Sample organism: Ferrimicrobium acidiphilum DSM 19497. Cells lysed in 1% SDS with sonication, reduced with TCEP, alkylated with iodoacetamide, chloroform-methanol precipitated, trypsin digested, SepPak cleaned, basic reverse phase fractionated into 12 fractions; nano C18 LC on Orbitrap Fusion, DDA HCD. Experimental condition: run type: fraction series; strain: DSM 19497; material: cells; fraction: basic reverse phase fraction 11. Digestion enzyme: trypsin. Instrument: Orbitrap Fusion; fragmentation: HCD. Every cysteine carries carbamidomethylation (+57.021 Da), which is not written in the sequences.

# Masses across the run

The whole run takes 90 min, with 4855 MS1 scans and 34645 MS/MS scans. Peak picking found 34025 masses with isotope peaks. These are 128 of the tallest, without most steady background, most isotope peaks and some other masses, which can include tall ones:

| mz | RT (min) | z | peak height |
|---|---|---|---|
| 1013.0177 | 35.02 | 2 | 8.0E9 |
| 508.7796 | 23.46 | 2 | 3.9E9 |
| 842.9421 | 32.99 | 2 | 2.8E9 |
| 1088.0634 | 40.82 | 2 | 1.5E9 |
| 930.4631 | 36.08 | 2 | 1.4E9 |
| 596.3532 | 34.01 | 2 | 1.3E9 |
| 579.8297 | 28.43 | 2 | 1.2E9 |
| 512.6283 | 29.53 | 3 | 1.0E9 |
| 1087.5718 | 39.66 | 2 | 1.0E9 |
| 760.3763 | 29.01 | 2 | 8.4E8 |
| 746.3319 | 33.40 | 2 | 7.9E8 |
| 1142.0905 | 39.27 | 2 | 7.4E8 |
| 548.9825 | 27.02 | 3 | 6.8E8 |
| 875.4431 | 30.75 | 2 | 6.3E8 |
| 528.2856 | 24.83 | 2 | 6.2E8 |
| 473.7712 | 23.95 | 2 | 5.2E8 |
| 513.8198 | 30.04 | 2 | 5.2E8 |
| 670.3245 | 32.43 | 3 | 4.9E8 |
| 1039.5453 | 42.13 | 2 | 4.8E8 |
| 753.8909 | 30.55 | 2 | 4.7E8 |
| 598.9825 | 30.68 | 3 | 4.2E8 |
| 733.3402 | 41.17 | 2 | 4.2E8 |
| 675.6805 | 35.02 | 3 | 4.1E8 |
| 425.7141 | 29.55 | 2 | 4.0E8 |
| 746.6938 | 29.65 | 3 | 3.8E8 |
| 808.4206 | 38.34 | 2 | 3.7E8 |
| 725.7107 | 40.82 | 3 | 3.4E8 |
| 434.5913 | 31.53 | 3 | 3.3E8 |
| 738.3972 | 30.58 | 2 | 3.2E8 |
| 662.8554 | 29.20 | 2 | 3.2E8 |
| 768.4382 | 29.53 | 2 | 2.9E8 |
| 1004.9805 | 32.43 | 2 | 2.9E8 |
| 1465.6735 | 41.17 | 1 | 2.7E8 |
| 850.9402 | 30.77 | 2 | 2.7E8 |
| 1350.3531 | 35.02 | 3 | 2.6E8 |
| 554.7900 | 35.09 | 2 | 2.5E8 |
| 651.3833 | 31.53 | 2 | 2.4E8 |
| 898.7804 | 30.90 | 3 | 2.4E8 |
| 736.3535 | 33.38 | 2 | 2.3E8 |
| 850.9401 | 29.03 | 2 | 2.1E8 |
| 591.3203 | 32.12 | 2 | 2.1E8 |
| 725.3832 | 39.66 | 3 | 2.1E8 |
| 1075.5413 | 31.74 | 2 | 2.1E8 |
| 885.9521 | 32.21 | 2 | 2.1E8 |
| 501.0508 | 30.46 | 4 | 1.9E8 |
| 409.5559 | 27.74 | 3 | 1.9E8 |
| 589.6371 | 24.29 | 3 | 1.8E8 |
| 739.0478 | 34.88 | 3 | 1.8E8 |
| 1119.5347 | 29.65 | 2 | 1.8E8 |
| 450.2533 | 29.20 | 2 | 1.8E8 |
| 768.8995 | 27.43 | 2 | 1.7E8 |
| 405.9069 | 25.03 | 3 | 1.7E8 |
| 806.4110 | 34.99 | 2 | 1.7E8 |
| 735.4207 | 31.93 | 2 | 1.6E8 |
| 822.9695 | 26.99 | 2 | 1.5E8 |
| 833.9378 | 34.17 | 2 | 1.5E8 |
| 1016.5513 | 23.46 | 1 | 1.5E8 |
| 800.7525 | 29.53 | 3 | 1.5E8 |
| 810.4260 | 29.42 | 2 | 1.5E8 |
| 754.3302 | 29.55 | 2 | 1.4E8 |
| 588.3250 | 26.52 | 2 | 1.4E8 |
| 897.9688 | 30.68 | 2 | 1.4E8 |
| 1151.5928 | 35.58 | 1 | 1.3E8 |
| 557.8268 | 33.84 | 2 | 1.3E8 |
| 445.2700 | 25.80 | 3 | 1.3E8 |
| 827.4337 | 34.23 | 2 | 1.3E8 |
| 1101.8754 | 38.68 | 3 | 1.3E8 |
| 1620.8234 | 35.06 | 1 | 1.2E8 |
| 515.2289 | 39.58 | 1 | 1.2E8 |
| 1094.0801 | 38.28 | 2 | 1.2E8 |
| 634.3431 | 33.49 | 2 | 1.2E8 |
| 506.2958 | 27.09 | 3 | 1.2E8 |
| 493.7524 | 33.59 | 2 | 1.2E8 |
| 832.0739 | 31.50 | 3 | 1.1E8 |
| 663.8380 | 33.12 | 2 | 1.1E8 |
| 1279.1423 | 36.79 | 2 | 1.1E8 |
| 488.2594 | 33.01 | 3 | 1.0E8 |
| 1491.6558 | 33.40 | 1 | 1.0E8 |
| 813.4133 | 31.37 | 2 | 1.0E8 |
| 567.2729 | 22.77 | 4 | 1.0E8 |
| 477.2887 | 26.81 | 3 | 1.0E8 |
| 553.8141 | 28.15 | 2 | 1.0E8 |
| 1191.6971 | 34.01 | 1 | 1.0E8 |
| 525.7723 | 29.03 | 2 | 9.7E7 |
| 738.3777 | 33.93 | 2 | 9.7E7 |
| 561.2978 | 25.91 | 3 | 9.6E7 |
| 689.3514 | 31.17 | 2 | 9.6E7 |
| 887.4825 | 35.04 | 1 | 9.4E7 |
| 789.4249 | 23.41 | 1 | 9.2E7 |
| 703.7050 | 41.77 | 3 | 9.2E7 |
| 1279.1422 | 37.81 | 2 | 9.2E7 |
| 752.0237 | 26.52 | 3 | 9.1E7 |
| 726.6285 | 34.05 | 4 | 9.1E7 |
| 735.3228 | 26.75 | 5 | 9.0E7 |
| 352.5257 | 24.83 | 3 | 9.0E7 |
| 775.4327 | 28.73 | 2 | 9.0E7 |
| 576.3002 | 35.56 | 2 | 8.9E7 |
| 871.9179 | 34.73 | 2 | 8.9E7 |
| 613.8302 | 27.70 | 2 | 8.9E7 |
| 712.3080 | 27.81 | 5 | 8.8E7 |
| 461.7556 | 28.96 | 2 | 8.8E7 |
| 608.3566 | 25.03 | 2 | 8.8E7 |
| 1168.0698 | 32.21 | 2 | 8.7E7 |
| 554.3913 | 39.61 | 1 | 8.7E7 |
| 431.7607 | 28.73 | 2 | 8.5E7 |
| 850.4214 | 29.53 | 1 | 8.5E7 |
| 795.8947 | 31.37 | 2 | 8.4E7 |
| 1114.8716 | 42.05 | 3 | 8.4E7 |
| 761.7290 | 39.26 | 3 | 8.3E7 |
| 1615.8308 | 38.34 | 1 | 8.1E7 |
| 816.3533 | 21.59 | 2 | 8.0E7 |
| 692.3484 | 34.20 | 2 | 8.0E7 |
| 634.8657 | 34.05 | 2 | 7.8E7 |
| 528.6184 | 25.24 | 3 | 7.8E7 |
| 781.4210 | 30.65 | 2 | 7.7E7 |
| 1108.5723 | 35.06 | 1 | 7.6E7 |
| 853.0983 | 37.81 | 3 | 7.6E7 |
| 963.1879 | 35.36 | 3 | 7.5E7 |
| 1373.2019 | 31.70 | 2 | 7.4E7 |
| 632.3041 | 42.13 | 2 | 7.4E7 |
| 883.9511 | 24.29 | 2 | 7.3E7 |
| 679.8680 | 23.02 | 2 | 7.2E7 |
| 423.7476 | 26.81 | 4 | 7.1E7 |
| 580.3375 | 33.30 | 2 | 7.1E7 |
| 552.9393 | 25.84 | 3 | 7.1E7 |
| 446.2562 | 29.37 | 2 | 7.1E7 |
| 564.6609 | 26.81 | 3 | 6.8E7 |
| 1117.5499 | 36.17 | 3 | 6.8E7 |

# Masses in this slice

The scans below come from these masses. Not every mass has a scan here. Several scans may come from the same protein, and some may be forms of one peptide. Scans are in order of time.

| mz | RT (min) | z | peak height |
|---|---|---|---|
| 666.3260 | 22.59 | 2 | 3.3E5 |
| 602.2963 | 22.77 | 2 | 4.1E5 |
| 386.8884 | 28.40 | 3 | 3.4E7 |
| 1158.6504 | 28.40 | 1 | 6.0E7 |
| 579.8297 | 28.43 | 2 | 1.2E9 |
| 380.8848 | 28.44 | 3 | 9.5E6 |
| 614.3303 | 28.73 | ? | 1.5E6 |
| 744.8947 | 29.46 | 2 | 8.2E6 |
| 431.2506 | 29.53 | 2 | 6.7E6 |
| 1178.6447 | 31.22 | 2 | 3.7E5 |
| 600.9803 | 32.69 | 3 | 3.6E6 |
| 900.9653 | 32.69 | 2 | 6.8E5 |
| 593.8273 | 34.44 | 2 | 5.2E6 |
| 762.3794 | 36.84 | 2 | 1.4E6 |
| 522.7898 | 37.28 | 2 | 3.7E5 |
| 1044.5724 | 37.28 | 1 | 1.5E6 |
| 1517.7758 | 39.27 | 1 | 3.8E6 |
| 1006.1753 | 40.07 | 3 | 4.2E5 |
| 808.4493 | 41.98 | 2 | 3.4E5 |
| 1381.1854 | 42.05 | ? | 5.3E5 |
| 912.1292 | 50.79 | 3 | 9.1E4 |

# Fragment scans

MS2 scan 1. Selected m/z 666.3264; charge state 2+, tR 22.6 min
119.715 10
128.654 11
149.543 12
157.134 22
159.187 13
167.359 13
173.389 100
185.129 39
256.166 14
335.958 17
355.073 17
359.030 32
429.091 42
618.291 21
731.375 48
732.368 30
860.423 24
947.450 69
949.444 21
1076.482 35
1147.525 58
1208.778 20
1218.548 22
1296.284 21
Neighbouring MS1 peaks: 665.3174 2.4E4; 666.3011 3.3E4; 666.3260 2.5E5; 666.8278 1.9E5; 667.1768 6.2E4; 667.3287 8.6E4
Peptide: LAAESELEEGRQ (prob. 0.99)
Source protein: Cell wall synthesis protein Wag31 (FEAC_18950, A0A0D8FTG4)
Explained peaks: 157.134 a2 | 185.129 b2 | 256.166 b3 | 618.291 y5 | 731.375 y6 | 860.423 y7 | 947.450 y8 | 1076.482 y9 | 1147.525 y10 | 1218.548 y11

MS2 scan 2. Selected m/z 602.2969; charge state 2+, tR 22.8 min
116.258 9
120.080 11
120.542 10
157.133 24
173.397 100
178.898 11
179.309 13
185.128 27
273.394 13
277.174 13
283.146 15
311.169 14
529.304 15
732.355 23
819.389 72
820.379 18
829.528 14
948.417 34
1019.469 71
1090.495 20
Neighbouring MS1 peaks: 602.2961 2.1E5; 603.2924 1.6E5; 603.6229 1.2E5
Relative to scan 1, this peptide measures about 128.06 Da lighter. Recurring here: scan 1's b2. Moved by the same mass: scan 1's y7 to 732.355 (y6 here), y8 to 819.389 (y7 here), y9 to 948.417 (y8 here), y10 to 1019.469 (y9 here), y11 to 1090.495 (y10 here).
Peptide: LAAESELEEGR (prob. 0.99)
Source protein: Cell wall synthesis protein Wag31 (FEAC_18950, A0A0D8FTG4)
Explained peaks: 157.133 a2 | 185.128 b2 | 732.355 y6 | 819.389 y7 | 948.417 y8 | 1019.469 y9 | 1090.495 y10

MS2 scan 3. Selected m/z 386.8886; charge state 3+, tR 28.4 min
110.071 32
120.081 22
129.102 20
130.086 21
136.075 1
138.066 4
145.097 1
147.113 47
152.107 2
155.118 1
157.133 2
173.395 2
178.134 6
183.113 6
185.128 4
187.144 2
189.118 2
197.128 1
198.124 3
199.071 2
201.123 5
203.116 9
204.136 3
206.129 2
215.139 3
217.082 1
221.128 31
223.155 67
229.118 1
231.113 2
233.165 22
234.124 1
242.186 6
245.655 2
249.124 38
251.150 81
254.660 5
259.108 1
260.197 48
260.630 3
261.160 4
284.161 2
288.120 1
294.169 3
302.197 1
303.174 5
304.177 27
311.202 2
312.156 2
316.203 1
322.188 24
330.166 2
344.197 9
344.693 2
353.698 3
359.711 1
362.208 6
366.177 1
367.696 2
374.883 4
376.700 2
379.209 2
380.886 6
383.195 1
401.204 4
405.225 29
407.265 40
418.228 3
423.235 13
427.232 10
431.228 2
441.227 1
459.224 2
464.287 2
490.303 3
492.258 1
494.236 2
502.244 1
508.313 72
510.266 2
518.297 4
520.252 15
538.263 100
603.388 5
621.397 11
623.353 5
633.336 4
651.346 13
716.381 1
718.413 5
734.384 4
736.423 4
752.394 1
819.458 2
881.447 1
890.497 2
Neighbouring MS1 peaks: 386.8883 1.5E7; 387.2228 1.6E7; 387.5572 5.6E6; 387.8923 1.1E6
Peptide: HIATDLTFIK (prob. 0.99)
Source protein: Putative ABC transporter-binding protein (FEAC_27220, A0A0D8FQH5)
Explained peaks: 110.071 imm H | 120.081 imm F | 129.102 y1-H2O | 130.086 y1-NH3 | 147.113 y1 | 157.133 internal IA-CO | 185.128 internal IA | 187.144 internal LT-CO | 197.128 internal LT-H2O | 199.071 internal TD-H2O | 201.123 internal DL-CO | 203.116 b4-H2O²⁺ | 204.136 y3²⁺ | 215.139 internal LT | 217.082 internal TD | 221.128 internal TF-CO | 223.155 a2 | 229.118 internal DL | 231.113 internal TF-H2O | 233.165 internal FI-CO | 242.186 y2-H2O | 245.655 y4-H2O²⁺ | 249.124 internal TF | 251.150 b2 | 254.660 y4²⁺ | 260.197 y2 | 260.630 b5-H2O²⁺ | 261.160 internal FI | 288.120 internal ATD | 302.197 y5-H2O²⁺ | 304.177 b3-H2O | 311.202 y5²⁺ | 312.156 internal TDL-H2O | 322.188 b3 | 330.166 internal TDL | 344.197 internal LTF-H2O | 359.711 y6-H2O²⁺ | 362.208 internal LTF | 367.696 b7-H2O²⁺ | 376.700 b7²⁺ | 380.886 p-H2O³⁺ | 401.204 internal IATD | 405.225 b4-H2O | 407.265 y3 | 423.235 b4 | 441.227 b8-H2O²⁺ | 490.303 y4-H2O | 508.313 y4 | 510.266 a5 | 520.252 b5-H2O | 538.263 b5 | 603.388 y5-H2O | 621.397 y5 | 623.353 a6 | 633.336 b6-H2O | 651.346 b6 | 718.413 y6-H2O | 734.384 b7-H2O | 736.423 y6 | 752.394 b7 | 819.458 y7-H2O | 881.447 b8-H2O | 890.497 y8-H2O

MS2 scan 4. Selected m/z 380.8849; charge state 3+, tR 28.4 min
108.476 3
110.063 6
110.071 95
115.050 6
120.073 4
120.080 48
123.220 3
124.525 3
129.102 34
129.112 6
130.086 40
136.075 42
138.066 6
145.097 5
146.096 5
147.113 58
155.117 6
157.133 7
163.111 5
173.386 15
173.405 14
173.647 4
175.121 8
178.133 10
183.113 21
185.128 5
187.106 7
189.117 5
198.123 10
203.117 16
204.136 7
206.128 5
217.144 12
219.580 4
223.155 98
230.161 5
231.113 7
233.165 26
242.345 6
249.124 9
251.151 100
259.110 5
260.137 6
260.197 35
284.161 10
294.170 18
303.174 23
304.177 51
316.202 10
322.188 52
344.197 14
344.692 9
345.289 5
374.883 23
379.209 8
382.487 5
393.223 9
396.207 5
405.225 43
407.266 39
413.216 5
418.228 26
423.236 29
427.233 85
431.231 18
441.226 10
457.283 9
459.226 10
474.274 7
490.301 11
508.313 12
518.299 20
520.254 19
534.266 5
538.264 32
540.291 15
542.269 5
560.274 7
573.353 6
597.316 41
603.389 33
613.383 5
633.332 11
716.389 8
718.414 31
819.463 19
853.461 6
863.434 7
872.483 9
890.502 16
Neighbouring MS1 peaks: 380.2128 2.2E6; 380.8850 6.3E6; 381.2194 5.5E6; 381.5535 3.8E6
Peptide: HIATD(-18.01)LTFIK (prob. 0.35); HIATDLT(-18.01)FIK (prob. 0.35)
The fragments leave the site open.
Source protein: Putative ABC transporter-binding protein (FEAC_27220, A0A0D8FQH5), if the peptide is right
Explained peaks, assuming the first: 110.071 imm H | 120.080 imm F | 129.102 y1-H2O | 130.086 y1-NH3 | 147.113 y1 | 157.133 internal IA-CO | 185.128 internal IA | 203.117 b4-H2O²⁺ | 204.136 y3²⁺ | 223.155 a2 | 231.113 internal TF-H2O | 249.124 internal TF | 251.151 b2 | 260.197 y2 | 304.177 b3-H2O | 322.188 b3 | 374.883 p-H2O³⁺ | 405.225 b4-H2O | 407.266 y3 | 423.236 b4 | 441.226 b8²⁺ | 459.226 internal D(-18.01)LTF | 490.301 y4-H2O | 508.313 y4 | 520.254 b5 | 603.389 y5-H2O | 633.332 b6 | 718.414 y6 | 819.463 y7 | 872.483 y8-H2O | 890.502 y8

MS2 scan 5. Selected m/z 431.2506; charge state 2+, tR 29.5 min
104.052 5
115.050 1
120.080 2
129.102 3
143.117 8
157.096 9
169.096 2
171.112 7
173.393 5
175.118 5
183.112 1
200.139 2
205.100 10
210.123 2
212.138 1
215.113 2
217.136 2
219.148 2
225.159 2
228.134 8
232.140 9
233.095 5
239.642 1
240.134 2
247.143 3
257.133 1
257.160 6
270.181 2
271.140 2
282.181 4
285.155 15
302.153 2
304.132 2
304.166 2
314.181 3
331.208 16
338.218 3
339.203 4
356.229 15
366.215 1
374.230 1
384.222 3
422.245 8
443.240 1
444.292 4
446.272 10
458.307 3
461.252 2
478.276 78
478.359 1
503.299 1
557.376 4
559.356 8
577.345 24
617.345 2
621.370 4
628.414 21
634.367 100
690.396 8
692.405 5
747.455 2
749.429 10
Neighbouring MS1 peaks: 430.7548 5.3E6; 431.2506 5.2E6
Peptide: GGLGVFVGR (prob. 0.99)
Source protein: Inner membrane protein YghB (yghB2, A0A0D8FX90)
Explained peaks: 115.050 b2 | 120.080 imm F | 129.102 internal GV-CO | 157.096 internal GV | 175.118 y1 | 200.139 a3 | 210.123 b3-H2O | 215.113 y2-NH3 | 219.148 internal VF-CO | 228.134 b3 | 232.140 y2 | 239.642 y4²⁺ | 247.143 internal VF | 257.160 a4 | 270.181 internal LGV | 285.155 b4 | 304.166 internal GVF | 314.181 y3-NH3 | 331.208 y3 | 356.229 a5 | 366.215 b5-H2O | 374.230 y7²⁺ | 384.222 b5 | 422.245 p-H2O²⁺ | 461.252 y4-NH3 | 478.276 y4 | 577.345 y5 | 617.345 y6-NH3 | 634.367 y6 | 747.455 y7
Probably mixed in: LGAYGLIR, charge 2, m/z 431.76; its peaks: 171.112 b2 | 458.307 y4 | 621.370 y5 | 692.405 y6 | 749.429 y7

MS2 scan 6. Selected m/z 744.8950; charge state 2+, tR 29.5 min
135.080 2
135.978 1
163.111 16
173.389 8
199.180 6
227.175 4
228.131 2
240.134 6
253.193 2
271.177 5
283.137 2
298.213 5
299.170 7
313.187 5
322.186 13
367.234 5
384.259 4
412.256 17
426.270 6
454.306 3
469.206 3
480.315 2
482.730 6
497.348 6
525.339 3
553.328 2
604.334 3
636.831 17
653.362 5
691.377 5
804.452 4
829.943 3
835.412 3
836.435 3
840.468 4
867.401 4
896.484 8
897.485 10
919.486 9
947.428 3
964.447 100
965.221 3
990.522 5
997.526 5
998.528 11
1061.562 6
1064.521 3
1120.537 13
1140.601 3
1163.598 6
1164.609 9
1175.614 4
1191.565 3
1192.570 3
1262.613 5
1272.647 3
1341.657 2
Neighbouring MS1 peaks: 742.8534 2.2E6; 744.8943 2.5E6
Peptide: LIAAGVPGAGASSDFR (prob. 0.90)
Source protein: FtsX-like permease family protein (FEAC_14960, A0A0D8FUV1)
Explained peaks: 199.180 a2 | 227.175 b2 | 298.213 b3 | 299.170 internal AAGV | 313.187 internal IAAG | 322.186 y2 | 426.270 b5 | 482.730 y10²⁺ | 497.348 a6 | 525.339 b6 | 867.401 y9 | 947.428 y10-NH3 | 964.447 y10 | 1120.537 y12 | 1191.565 y13 | 1192.570 y13 isotope | 1262.613 y14

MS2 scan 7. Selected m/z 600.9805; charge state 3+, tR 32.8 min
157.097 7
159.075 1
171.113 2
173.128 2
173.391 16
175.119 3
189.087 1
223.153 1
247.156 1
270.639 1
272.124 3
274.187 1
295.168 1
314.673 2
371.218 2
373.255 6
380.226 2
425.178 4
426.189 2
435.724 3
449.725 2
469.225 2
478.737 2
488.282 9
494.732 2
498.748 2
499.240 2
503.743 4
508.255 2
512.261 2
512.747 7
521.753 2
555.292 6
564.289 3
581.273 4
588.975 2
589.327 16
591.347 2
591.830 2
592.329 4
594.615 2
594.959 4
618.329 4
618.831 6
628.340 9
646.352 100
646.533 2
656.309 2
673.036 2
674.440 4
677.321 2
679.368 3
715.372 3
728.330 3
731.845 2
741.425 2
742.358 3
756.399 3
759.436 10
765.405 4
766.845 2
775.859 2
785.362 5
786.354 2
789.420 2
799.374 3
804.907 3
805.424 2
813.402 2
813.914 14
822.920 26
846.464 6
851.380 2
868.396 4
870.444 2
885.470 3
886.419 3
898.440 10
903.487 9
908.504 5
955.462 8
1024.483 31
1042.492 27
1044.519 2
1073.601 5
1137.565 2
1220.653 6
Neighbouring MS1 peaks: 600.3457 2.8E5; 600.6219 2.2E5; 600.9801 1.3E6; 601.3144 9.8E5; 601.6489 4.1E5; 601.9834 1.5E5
Peptide: GVDTAHFGLGSIGTDVVR (prob. 0.99)
Source protein: Coenzyme F420:L-glutamate ligase (fbiB, A0A0D8FYH7)
Explained peaks: 157.097 b2 | 159.075 internal GT | 171.113 internal GL | 175.119 y1 | 272.124 b3 | 274.187 y2 | 295.168 y5²⁺ | 314.673 y6-H2O²⁺ | 371.218 y7-H2O²⁺ | 373.255 y3 | 380.226 y7²⁺ | 425.178 internal DTAH | 449.725 b9²⁺ | 469.225 b10-H2O²⁺ | 488.282 y4 | 512.747 b11-H2O²⁺ | 521.753 b11²⁺ | 581.273 b6 | 589.327 y5 | 628.340 y6-H2O | 646.352 y6 | 679.368 y13²⁺ | 728.330 b7 | 741.425 y7-H2O | 756.399 y15-H2O²⁺ | 759.436 y7 | 765.405 y15²⁺ | 785.362 b8 | 804.907 b17-H2O²⁺ | 813.914 b17²⁺ | 822.920 y16²⁺ | 846.464 y8 | 870.444 a9 | 885.470 y9-H2O | 898.440 b9 | 903.487 y9 | 955.462 b10 | 1024.483 b11-H2O | 1042.492 b11 | 1073.601 y11 | 1137.565 b12-H2O | 1220.653 y12

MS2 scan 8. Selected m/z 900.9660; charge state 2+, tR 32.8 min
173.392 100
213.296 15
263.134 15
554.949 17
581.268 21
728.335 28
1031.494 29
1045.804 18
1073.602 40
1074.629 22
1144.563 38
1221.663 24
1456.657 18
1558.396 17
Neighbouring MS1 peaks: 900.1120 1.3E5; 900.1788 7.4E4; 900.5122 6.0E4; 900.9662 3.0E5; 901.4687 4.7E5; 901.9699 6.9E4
Same neutral mass as scan 7, at another charge and at about the same time. Shared peaks include scan 7's b6, b7 and y11.
Peptide: GVDTAHFGLGSIGTDVVR (prob. 0.60)
Source protein: Coenzyme F420:L-glutamate ligase (fbiB, A0A0D8FYH7), if the peptide is right
Explained peaks: 581.268 b6 | 728.335 b7 | 1073.602 y11

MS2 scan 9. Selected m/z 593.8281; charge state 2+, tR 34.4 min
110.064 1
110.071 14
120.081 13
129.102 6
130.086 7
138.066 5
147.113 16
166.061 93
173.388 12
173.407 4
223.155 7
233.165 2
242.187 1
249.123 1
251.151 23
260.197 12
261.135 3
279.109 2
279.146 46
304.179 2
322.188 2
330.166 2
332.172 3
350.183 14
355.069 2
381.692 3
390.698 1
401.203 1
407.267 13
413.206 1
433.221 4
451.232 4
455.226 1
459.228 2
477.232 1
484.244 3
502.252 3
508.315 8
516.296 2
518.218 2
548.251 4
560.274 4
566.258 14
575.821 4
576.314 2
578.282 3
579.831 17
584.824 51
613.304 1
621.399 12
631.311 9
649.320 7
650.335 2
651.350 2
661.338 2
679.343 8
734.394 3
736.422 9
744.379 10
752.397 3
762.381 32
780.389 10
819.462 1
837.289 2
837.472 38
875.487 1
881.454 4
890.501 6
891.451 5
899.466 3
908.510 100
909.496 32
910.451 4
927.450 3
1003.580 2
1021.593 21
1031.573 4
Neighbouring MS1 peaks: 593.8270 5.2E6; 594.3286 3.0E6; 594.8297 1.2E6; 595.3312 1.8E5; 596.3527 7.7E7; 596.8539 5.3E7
Relative to scan 3, this peptide measures about 28.00 Da heavier. Shared peaks include that scan's y1, y2, y3, y4, y5 and y6. Moved by the same mass: scan 3's b2 to 279.146, b3 to 350.183, b4 to 451.232, b5 to 566.258, b6 to 679.343.
Peptide: (+27.99)-HIATDLTFIK (prob. 0.90)
Source protein: Putative ABC transporter-binding protein (FEAC_27220, A0A0D8FQH5)
Explained peaks: 110.071 imm H | 120.081 imm F | 129.102 y1-H2O | 130.086 y1-NH3 | 138.066 a1 | 147.113 y1 | 166.061 b1 | 242.187 y2-H2O | 249.123 internal TF | 251.151 a2 | 260.197 y2 | 261.135 b2-H2O | 279.146 b2 | 322.188 a3 | 330.166 internal TDL | 332.172 b3-H2O | 350.183 b3 | 381.692 b7-H2O²⁺ | 390.698 b7²⁺ | 401.203 internal IATD | 407.267 y3 | 433.221 b4-H2O | 451.232 b4 | 455.226 b8-H2O²⁺ | 477.232 internal DLTF | 508.315 y4 | 548.251 b5-H2O | 566.258 b5 | 584.824 p-H2O²⁺ | 621.399 y5 | 651.350 a6 | 661.338 b6-H2O | 679.343 b6 | 736.422 y6 | 752.397 a7 | 762.381 b7-H2O | 780.389 b7 | 819.462 y7-H2O | 837.472 y7 | 890.501 y8-H2O | 899.466 a8 | 908.510 y8 | 927.450 b8 | 1003.580 y9-H2O | 1021.593 y9

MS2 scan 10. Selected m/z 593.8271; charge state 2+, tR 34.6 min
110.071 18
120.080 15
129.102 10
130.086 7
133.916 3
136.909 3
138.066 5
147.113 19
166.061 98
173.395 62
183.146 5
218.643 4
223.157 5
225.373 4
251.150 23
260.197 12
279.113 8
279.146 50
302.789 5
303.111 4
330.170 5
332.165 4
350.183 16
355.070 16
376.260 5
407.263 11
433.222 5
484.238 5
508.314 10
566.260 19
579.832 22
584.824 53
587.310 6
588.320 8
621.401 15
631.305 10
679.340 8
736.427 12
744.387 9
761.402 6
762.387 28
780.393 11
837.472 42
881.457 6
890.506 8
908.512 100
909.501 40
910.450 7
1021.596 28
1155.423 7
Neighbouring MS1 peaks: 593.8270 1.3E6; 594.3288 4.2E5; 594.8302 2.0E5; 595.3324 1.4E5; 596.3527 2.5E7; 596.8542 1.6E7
Same precursor as scan 9 and at about the same time. Shared peaks include scan 9's y2, y3, y4, y5, y6, y7, y8 and y9.
Peptide: (+27.99)-HIATDLTFIK (prob. 0.90)
Source protein: Putative ABC transporter-binding protein (FEAC_27220, A0A0D8FQH5)
Explained peaks: 110.071 imm H | 120.080 imm F | 129.102 y1-H2O | 130.086 y1-NH3 | 138.066 a1 | 147.113 y1 | 166.061 b1 | 251.150 a2 | 260.197 y2 | 279.146 b2 | 350.183 b3 | 407.263 y3 | 433.222 b4-H2O | 508.314 y4 | 566.260 b5 | 584.824 p-H2O²⁺ | 621.401 y5 | 679.340 b6 | 736.427 y6 | 762.387 b7-H2O | 780.393 b7 | 837.472 y7 | 890.506 y8-H2O | 908.512 y8 | 1021.596 y9

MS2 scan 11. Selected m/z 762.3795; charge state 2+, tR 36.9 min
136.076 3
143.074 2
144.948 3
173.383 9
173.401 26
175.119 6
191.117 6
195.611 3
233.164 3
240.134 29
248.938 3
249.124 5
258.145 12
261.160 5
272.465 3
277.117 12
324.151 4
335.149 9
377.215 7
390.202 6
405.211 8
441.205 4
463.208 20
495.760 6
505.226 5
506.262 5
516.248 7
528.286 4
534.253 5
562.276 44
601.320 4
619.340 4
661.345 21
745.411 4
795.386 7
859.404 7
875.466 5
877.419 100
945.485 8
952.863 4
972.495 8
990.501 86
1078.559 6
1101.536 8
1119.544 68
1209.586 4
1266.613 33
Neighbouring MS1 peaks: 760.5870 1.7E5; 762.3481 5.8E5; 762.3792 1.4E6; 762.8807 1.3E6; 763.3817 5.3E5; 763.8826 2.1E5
Peptide: GSLFELDTVVQCR (prob. 0.99)
Source protein: Uncharacterized protein (FEAC_26860, A0A0D8FRK7)
Explained peaks: 175.119 y1 | 233.164 internal LF-CO | 240.134 b3-H2O | 249.124 internal FE-CO | 258.145 b3 | 261.160 internal LF | 277.117 internal FE | 335.149 y2 | 377.215 a4 | 390.202 internal LFE | 405.211 b4 | 463.208 y3 | 495.760 y8²⁺ | 505.226 internal FELD | 506.262 a5 | 516.248 b5-H2O | 534.253 b5 | 562.276 y4 | 661.345 y5 | 859.404 y7-H2O | 877.419 y7 | 972.495 y8-H2O | 990.501 y8 | 1101.536 y9-H2O | 1119.544 y9 | 1266.613 y10

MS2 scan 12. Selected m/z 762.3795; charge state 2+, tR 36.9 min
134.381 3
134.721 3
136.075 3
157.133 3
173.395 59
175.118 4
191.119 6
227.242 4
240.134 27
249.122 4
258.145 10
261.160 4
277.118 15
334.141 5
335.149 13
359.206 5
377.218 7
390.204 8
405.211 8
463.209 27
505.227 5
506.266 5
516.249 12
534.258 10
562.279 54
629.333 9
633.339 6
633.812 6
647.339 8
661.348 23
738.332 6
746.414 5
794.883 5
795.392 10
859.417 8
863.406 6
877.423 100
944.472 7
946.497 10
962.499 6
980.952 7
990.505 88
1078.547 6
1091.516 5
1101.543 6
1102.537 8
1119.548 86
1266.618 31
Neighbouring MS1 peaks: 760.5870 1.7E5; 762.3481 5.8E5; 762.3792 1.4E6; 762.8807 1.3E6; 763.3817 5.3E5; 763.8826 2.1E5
Same precursor as scan 11 and at about the same time. Shared peaks include that scan's y2, y3, y4, y5, y7, y8, y9 and y10.
Peptide: GSLFELDTVVQCR (prob. 0.99)
Source protein: Uncharacterized protein (FEAC_26860, A0A0D8FRK7)
Explained peaks: 175.118 y1 | 240.134 b3-H2O | 249.122 internal FE-CO | 258.145 b3 | 261.160 internal LF | 277.118 internal FE | 335.149 y2 | 377.218 a4 | 390.204 internal LFE | 405.211 b4 | 463.209 y3 | 505.227 internal FELD | 516.249 b5-H2O | 534.258 b5 | 562.279 y4 | 629.333 b6-H2O | 633.812 y10²⁺ | 647.339 b6 | 661.348 y5 | 859.417 y7-H2O | 863.406 b8 | 877.423 y7 | 944.472 b9-H2O | 962.499 b9 | 990.505 y8 | 1101.543 y9-H2O | 1102.537 y9-NH3 | 1119.548 y9 | 1266.618 y10

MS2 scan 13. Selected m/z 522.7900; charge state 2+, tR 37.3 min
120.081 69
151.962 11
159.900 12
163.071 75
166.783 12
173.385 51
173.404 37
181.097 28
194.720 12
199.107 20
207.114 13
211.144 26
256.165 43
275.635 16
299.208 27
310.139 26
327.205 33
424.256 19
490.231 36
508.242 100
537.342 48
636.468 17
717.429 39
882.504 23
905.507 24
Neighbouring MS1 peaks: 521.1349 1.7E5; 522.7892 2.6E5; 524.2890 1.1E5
Peptide: VGVAPLPTFSG (prob. 0.99)
Source protein: Putative ABC transporter-binding protein (FEAC_27220, A0A0D8FQH5)
Explained peaks: 120.081 imm F | 163.071 y2 | 181.097 internal PT-H2O | 199.107 internal PT | 211.144 internal PL | 256.165 b3 | 299.208 a4 | 310.139 y3 | 327.205 b4 | 424.256 b5 | 490.231 y5-H2O | 508.242 y5 | 537.342 b6 | 717.429 b8-H2O | 882.504 b9

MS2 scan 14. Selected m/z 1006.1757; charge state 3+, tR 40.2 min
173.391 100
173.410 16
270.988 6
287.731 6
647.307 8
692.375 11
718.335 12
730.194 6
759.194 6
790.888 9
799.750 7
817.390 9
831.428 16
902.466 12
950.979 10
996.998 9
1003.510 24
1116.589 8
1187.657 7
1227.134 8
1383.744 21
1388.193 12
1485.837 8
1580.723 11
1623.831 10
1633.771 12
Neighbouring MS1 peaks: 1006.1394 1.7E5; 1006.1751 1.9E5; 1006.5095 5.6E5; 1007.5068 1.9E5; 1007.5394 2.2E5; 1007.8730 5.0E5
Peptide: LQYCPVGEHYSVVTPVAITAIADDELR (prob. 0.90)
Source protein: Uncharacterized protein (FEAC_26860, A0A0D8FRK7)
Explained peaks: 647.307 y5 | 692.375 y13²⁺ | 718.335 y6 | 817.390 b14²⁺ | 831.428 y7 | 902.466 y8 | 950.979 b17²⁺ | 1003.510 y9 | 1116.589 y10 | 1383.744 y13 | 1388.193 y25²⁺ | 1633.771 b14

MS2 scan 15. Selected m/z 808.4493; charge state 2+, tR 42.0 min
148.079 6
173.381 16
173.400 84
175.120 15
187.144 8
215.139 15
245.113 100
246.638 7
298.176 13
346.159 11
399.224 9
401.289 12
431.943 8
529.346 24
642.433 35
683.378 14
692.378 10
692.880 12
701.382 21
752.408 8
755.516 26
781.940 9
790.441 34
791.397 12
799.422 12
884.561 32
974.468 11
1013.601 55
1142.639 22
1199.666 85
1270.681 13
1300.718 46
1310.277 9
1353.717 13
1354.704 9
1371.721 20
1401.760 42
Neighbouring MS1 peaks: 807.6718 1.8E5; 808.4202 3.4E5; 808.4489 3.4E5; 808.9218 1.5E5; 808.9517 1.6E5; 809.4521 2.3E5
Peptide: ITTTGEEELLQLLR (prob. 0.99)
Source protein: Transcriptional regulator PadR-like family protein (FEAC_18230, A0A0D8FTL1)
Explained peaks: 175.120 y1 | 187.144 a2 | 215.139 b2 | 298.176 b3-H2O | 399.224 b4-H2O | 401.289 y3 | 529.346 y4 | 642.433 y5 | 692.378 y12-H2O²⁺ | 692.880 y12-NH3²⁺ | 701.382 y12²⁺ | 755.516 y6 | 884.561 y7 | 974.468 b9 | 1013.601 y8 | 1142.639 y9 | 1199.666 y10 | 1300.718 y11 | 1401.760 y12

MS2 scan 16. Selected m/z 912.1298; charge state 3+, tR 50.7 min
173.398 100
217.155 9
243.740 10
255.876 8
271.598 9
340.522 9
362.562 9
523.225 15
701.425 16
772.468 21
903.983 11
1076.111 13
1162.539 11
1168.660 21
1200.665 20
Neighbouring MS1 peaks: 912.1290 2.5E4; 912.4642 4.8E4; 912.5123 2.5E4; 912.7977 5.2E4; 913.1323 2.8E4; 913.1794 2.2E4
Peptide: DHNGVPLQATEVCIADEIAAAADLIK (prob. 0.60)
Source protein: Coenzyme F420:L-glutamate ligase (fbiB, A0A0D8FYH7), if the peptide is right
Explained peaks: 523.225 b5 | 701.425 y7 | 772.468 y8 | 1162.539 b11 | 1200.665 y12

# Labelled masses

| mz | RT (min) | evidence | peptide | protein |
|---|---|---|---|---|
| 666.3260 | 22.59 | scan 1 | LAAESELEEGRQ | Cell wall synthesis protein Wag31 (A0A0D8FTG4) |
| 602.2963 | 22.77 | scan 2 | LAAESELEEGR | Cell wall synthesis protein Wag31 (A0A0D8FTG4) |
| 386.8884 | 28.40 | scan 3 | HIATDLTFIK | Putative ABC transporter-binding protein (A0A0D8FQH5) |
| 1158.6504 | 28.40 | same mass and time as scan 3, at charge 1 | HIATDLTFIK | Putative ABC transporter-binding protein (A0A0D8FQH5) |
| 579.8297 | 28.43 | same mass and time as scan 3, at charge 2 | HIATDLTFIK | Putative ABC transporter-binding protein (A0A0D8FQH5) |
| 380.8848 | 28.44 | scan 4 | HIATD(-18.01)LTFIK (only a guess) | Putative ABC transporter-binding protein (A0A0D8FQH5), if the peptide is right |
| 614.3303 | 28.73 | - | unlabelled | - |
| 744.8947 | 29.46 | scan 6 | LIAAGVPGAGASSDFR | FtsX-like permease family protein (A0A0D8FUV1) |
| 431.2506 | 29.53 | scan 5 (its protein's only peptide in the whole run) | GGLGVFVGR | yghB2 (rests on one peptide) |
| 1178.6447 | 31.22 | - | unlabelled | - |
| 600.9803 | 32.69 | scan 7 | GVDTAHFGLGSIGTDVVR | fbiB |
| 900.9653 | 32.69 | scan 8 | GVDTAHFGLGSIGTDVVR (uncertain) | fbiB, if the peptide is right |
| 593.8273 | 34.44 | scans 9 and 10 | (+27.99)-HIATDLTFIK | Putative ABC transporter-binding protein (A0A0D8FQH5) |
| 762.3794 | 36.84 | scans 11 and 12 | GSLFELDTVVQCR | Uncharacterized protein (A0A0D8FRK7) |
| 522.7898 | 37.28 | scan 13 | VGVAPLPTFSG | Putative ABC transporter-binding protein (A0A0D8FQH5) |
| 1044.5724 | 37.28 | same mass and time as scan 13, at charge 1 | VGVAPLPTFSG | Putative ABC transporter-binding protein (A0A0D8FQH5) |
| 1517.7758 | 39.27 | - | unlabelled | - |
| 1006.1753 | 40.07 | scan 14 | LQYCPVGEHYSVVTPVAITAIADDELR | Uncharacterized protein (A0A0D8FRK7) |
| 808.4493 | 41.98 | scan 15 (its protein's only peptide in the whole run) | ITTTGEEELLQLLR | Transcriptional regulator PadR-like family protein (A0A0D8FTL1) (rests on one peptide) |
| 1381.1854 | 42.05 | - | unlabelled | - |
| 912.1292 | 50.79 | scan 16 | DHNGVPLQATEVCIADEIAAAADLIK (uncertain) | fbiB, if the peptide is right |

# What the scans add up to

- Scans 1 and 2: 2 peptides of Cell wall synthesis protein Wag31 (FEAC_18950, A0A0D8FTG4). These scans cover residues 124-135 of its 735 residues.
- Scans 3, 9, 10 and 13: 2 peptides of Putative ABC transporter-binding protein (FEAC_27220, A0A0D8FQH5). These scans cover residues 308-318 and 340-349 of its 445 residues. Scan 4 may belong here too.
- Scans 11, 12 and 14: 2 peptides of Uncharacterized protein (FEAC_26860, A0A0D8FRK7). These scans cover residues 111-123 and 148-174 of its 185 residues.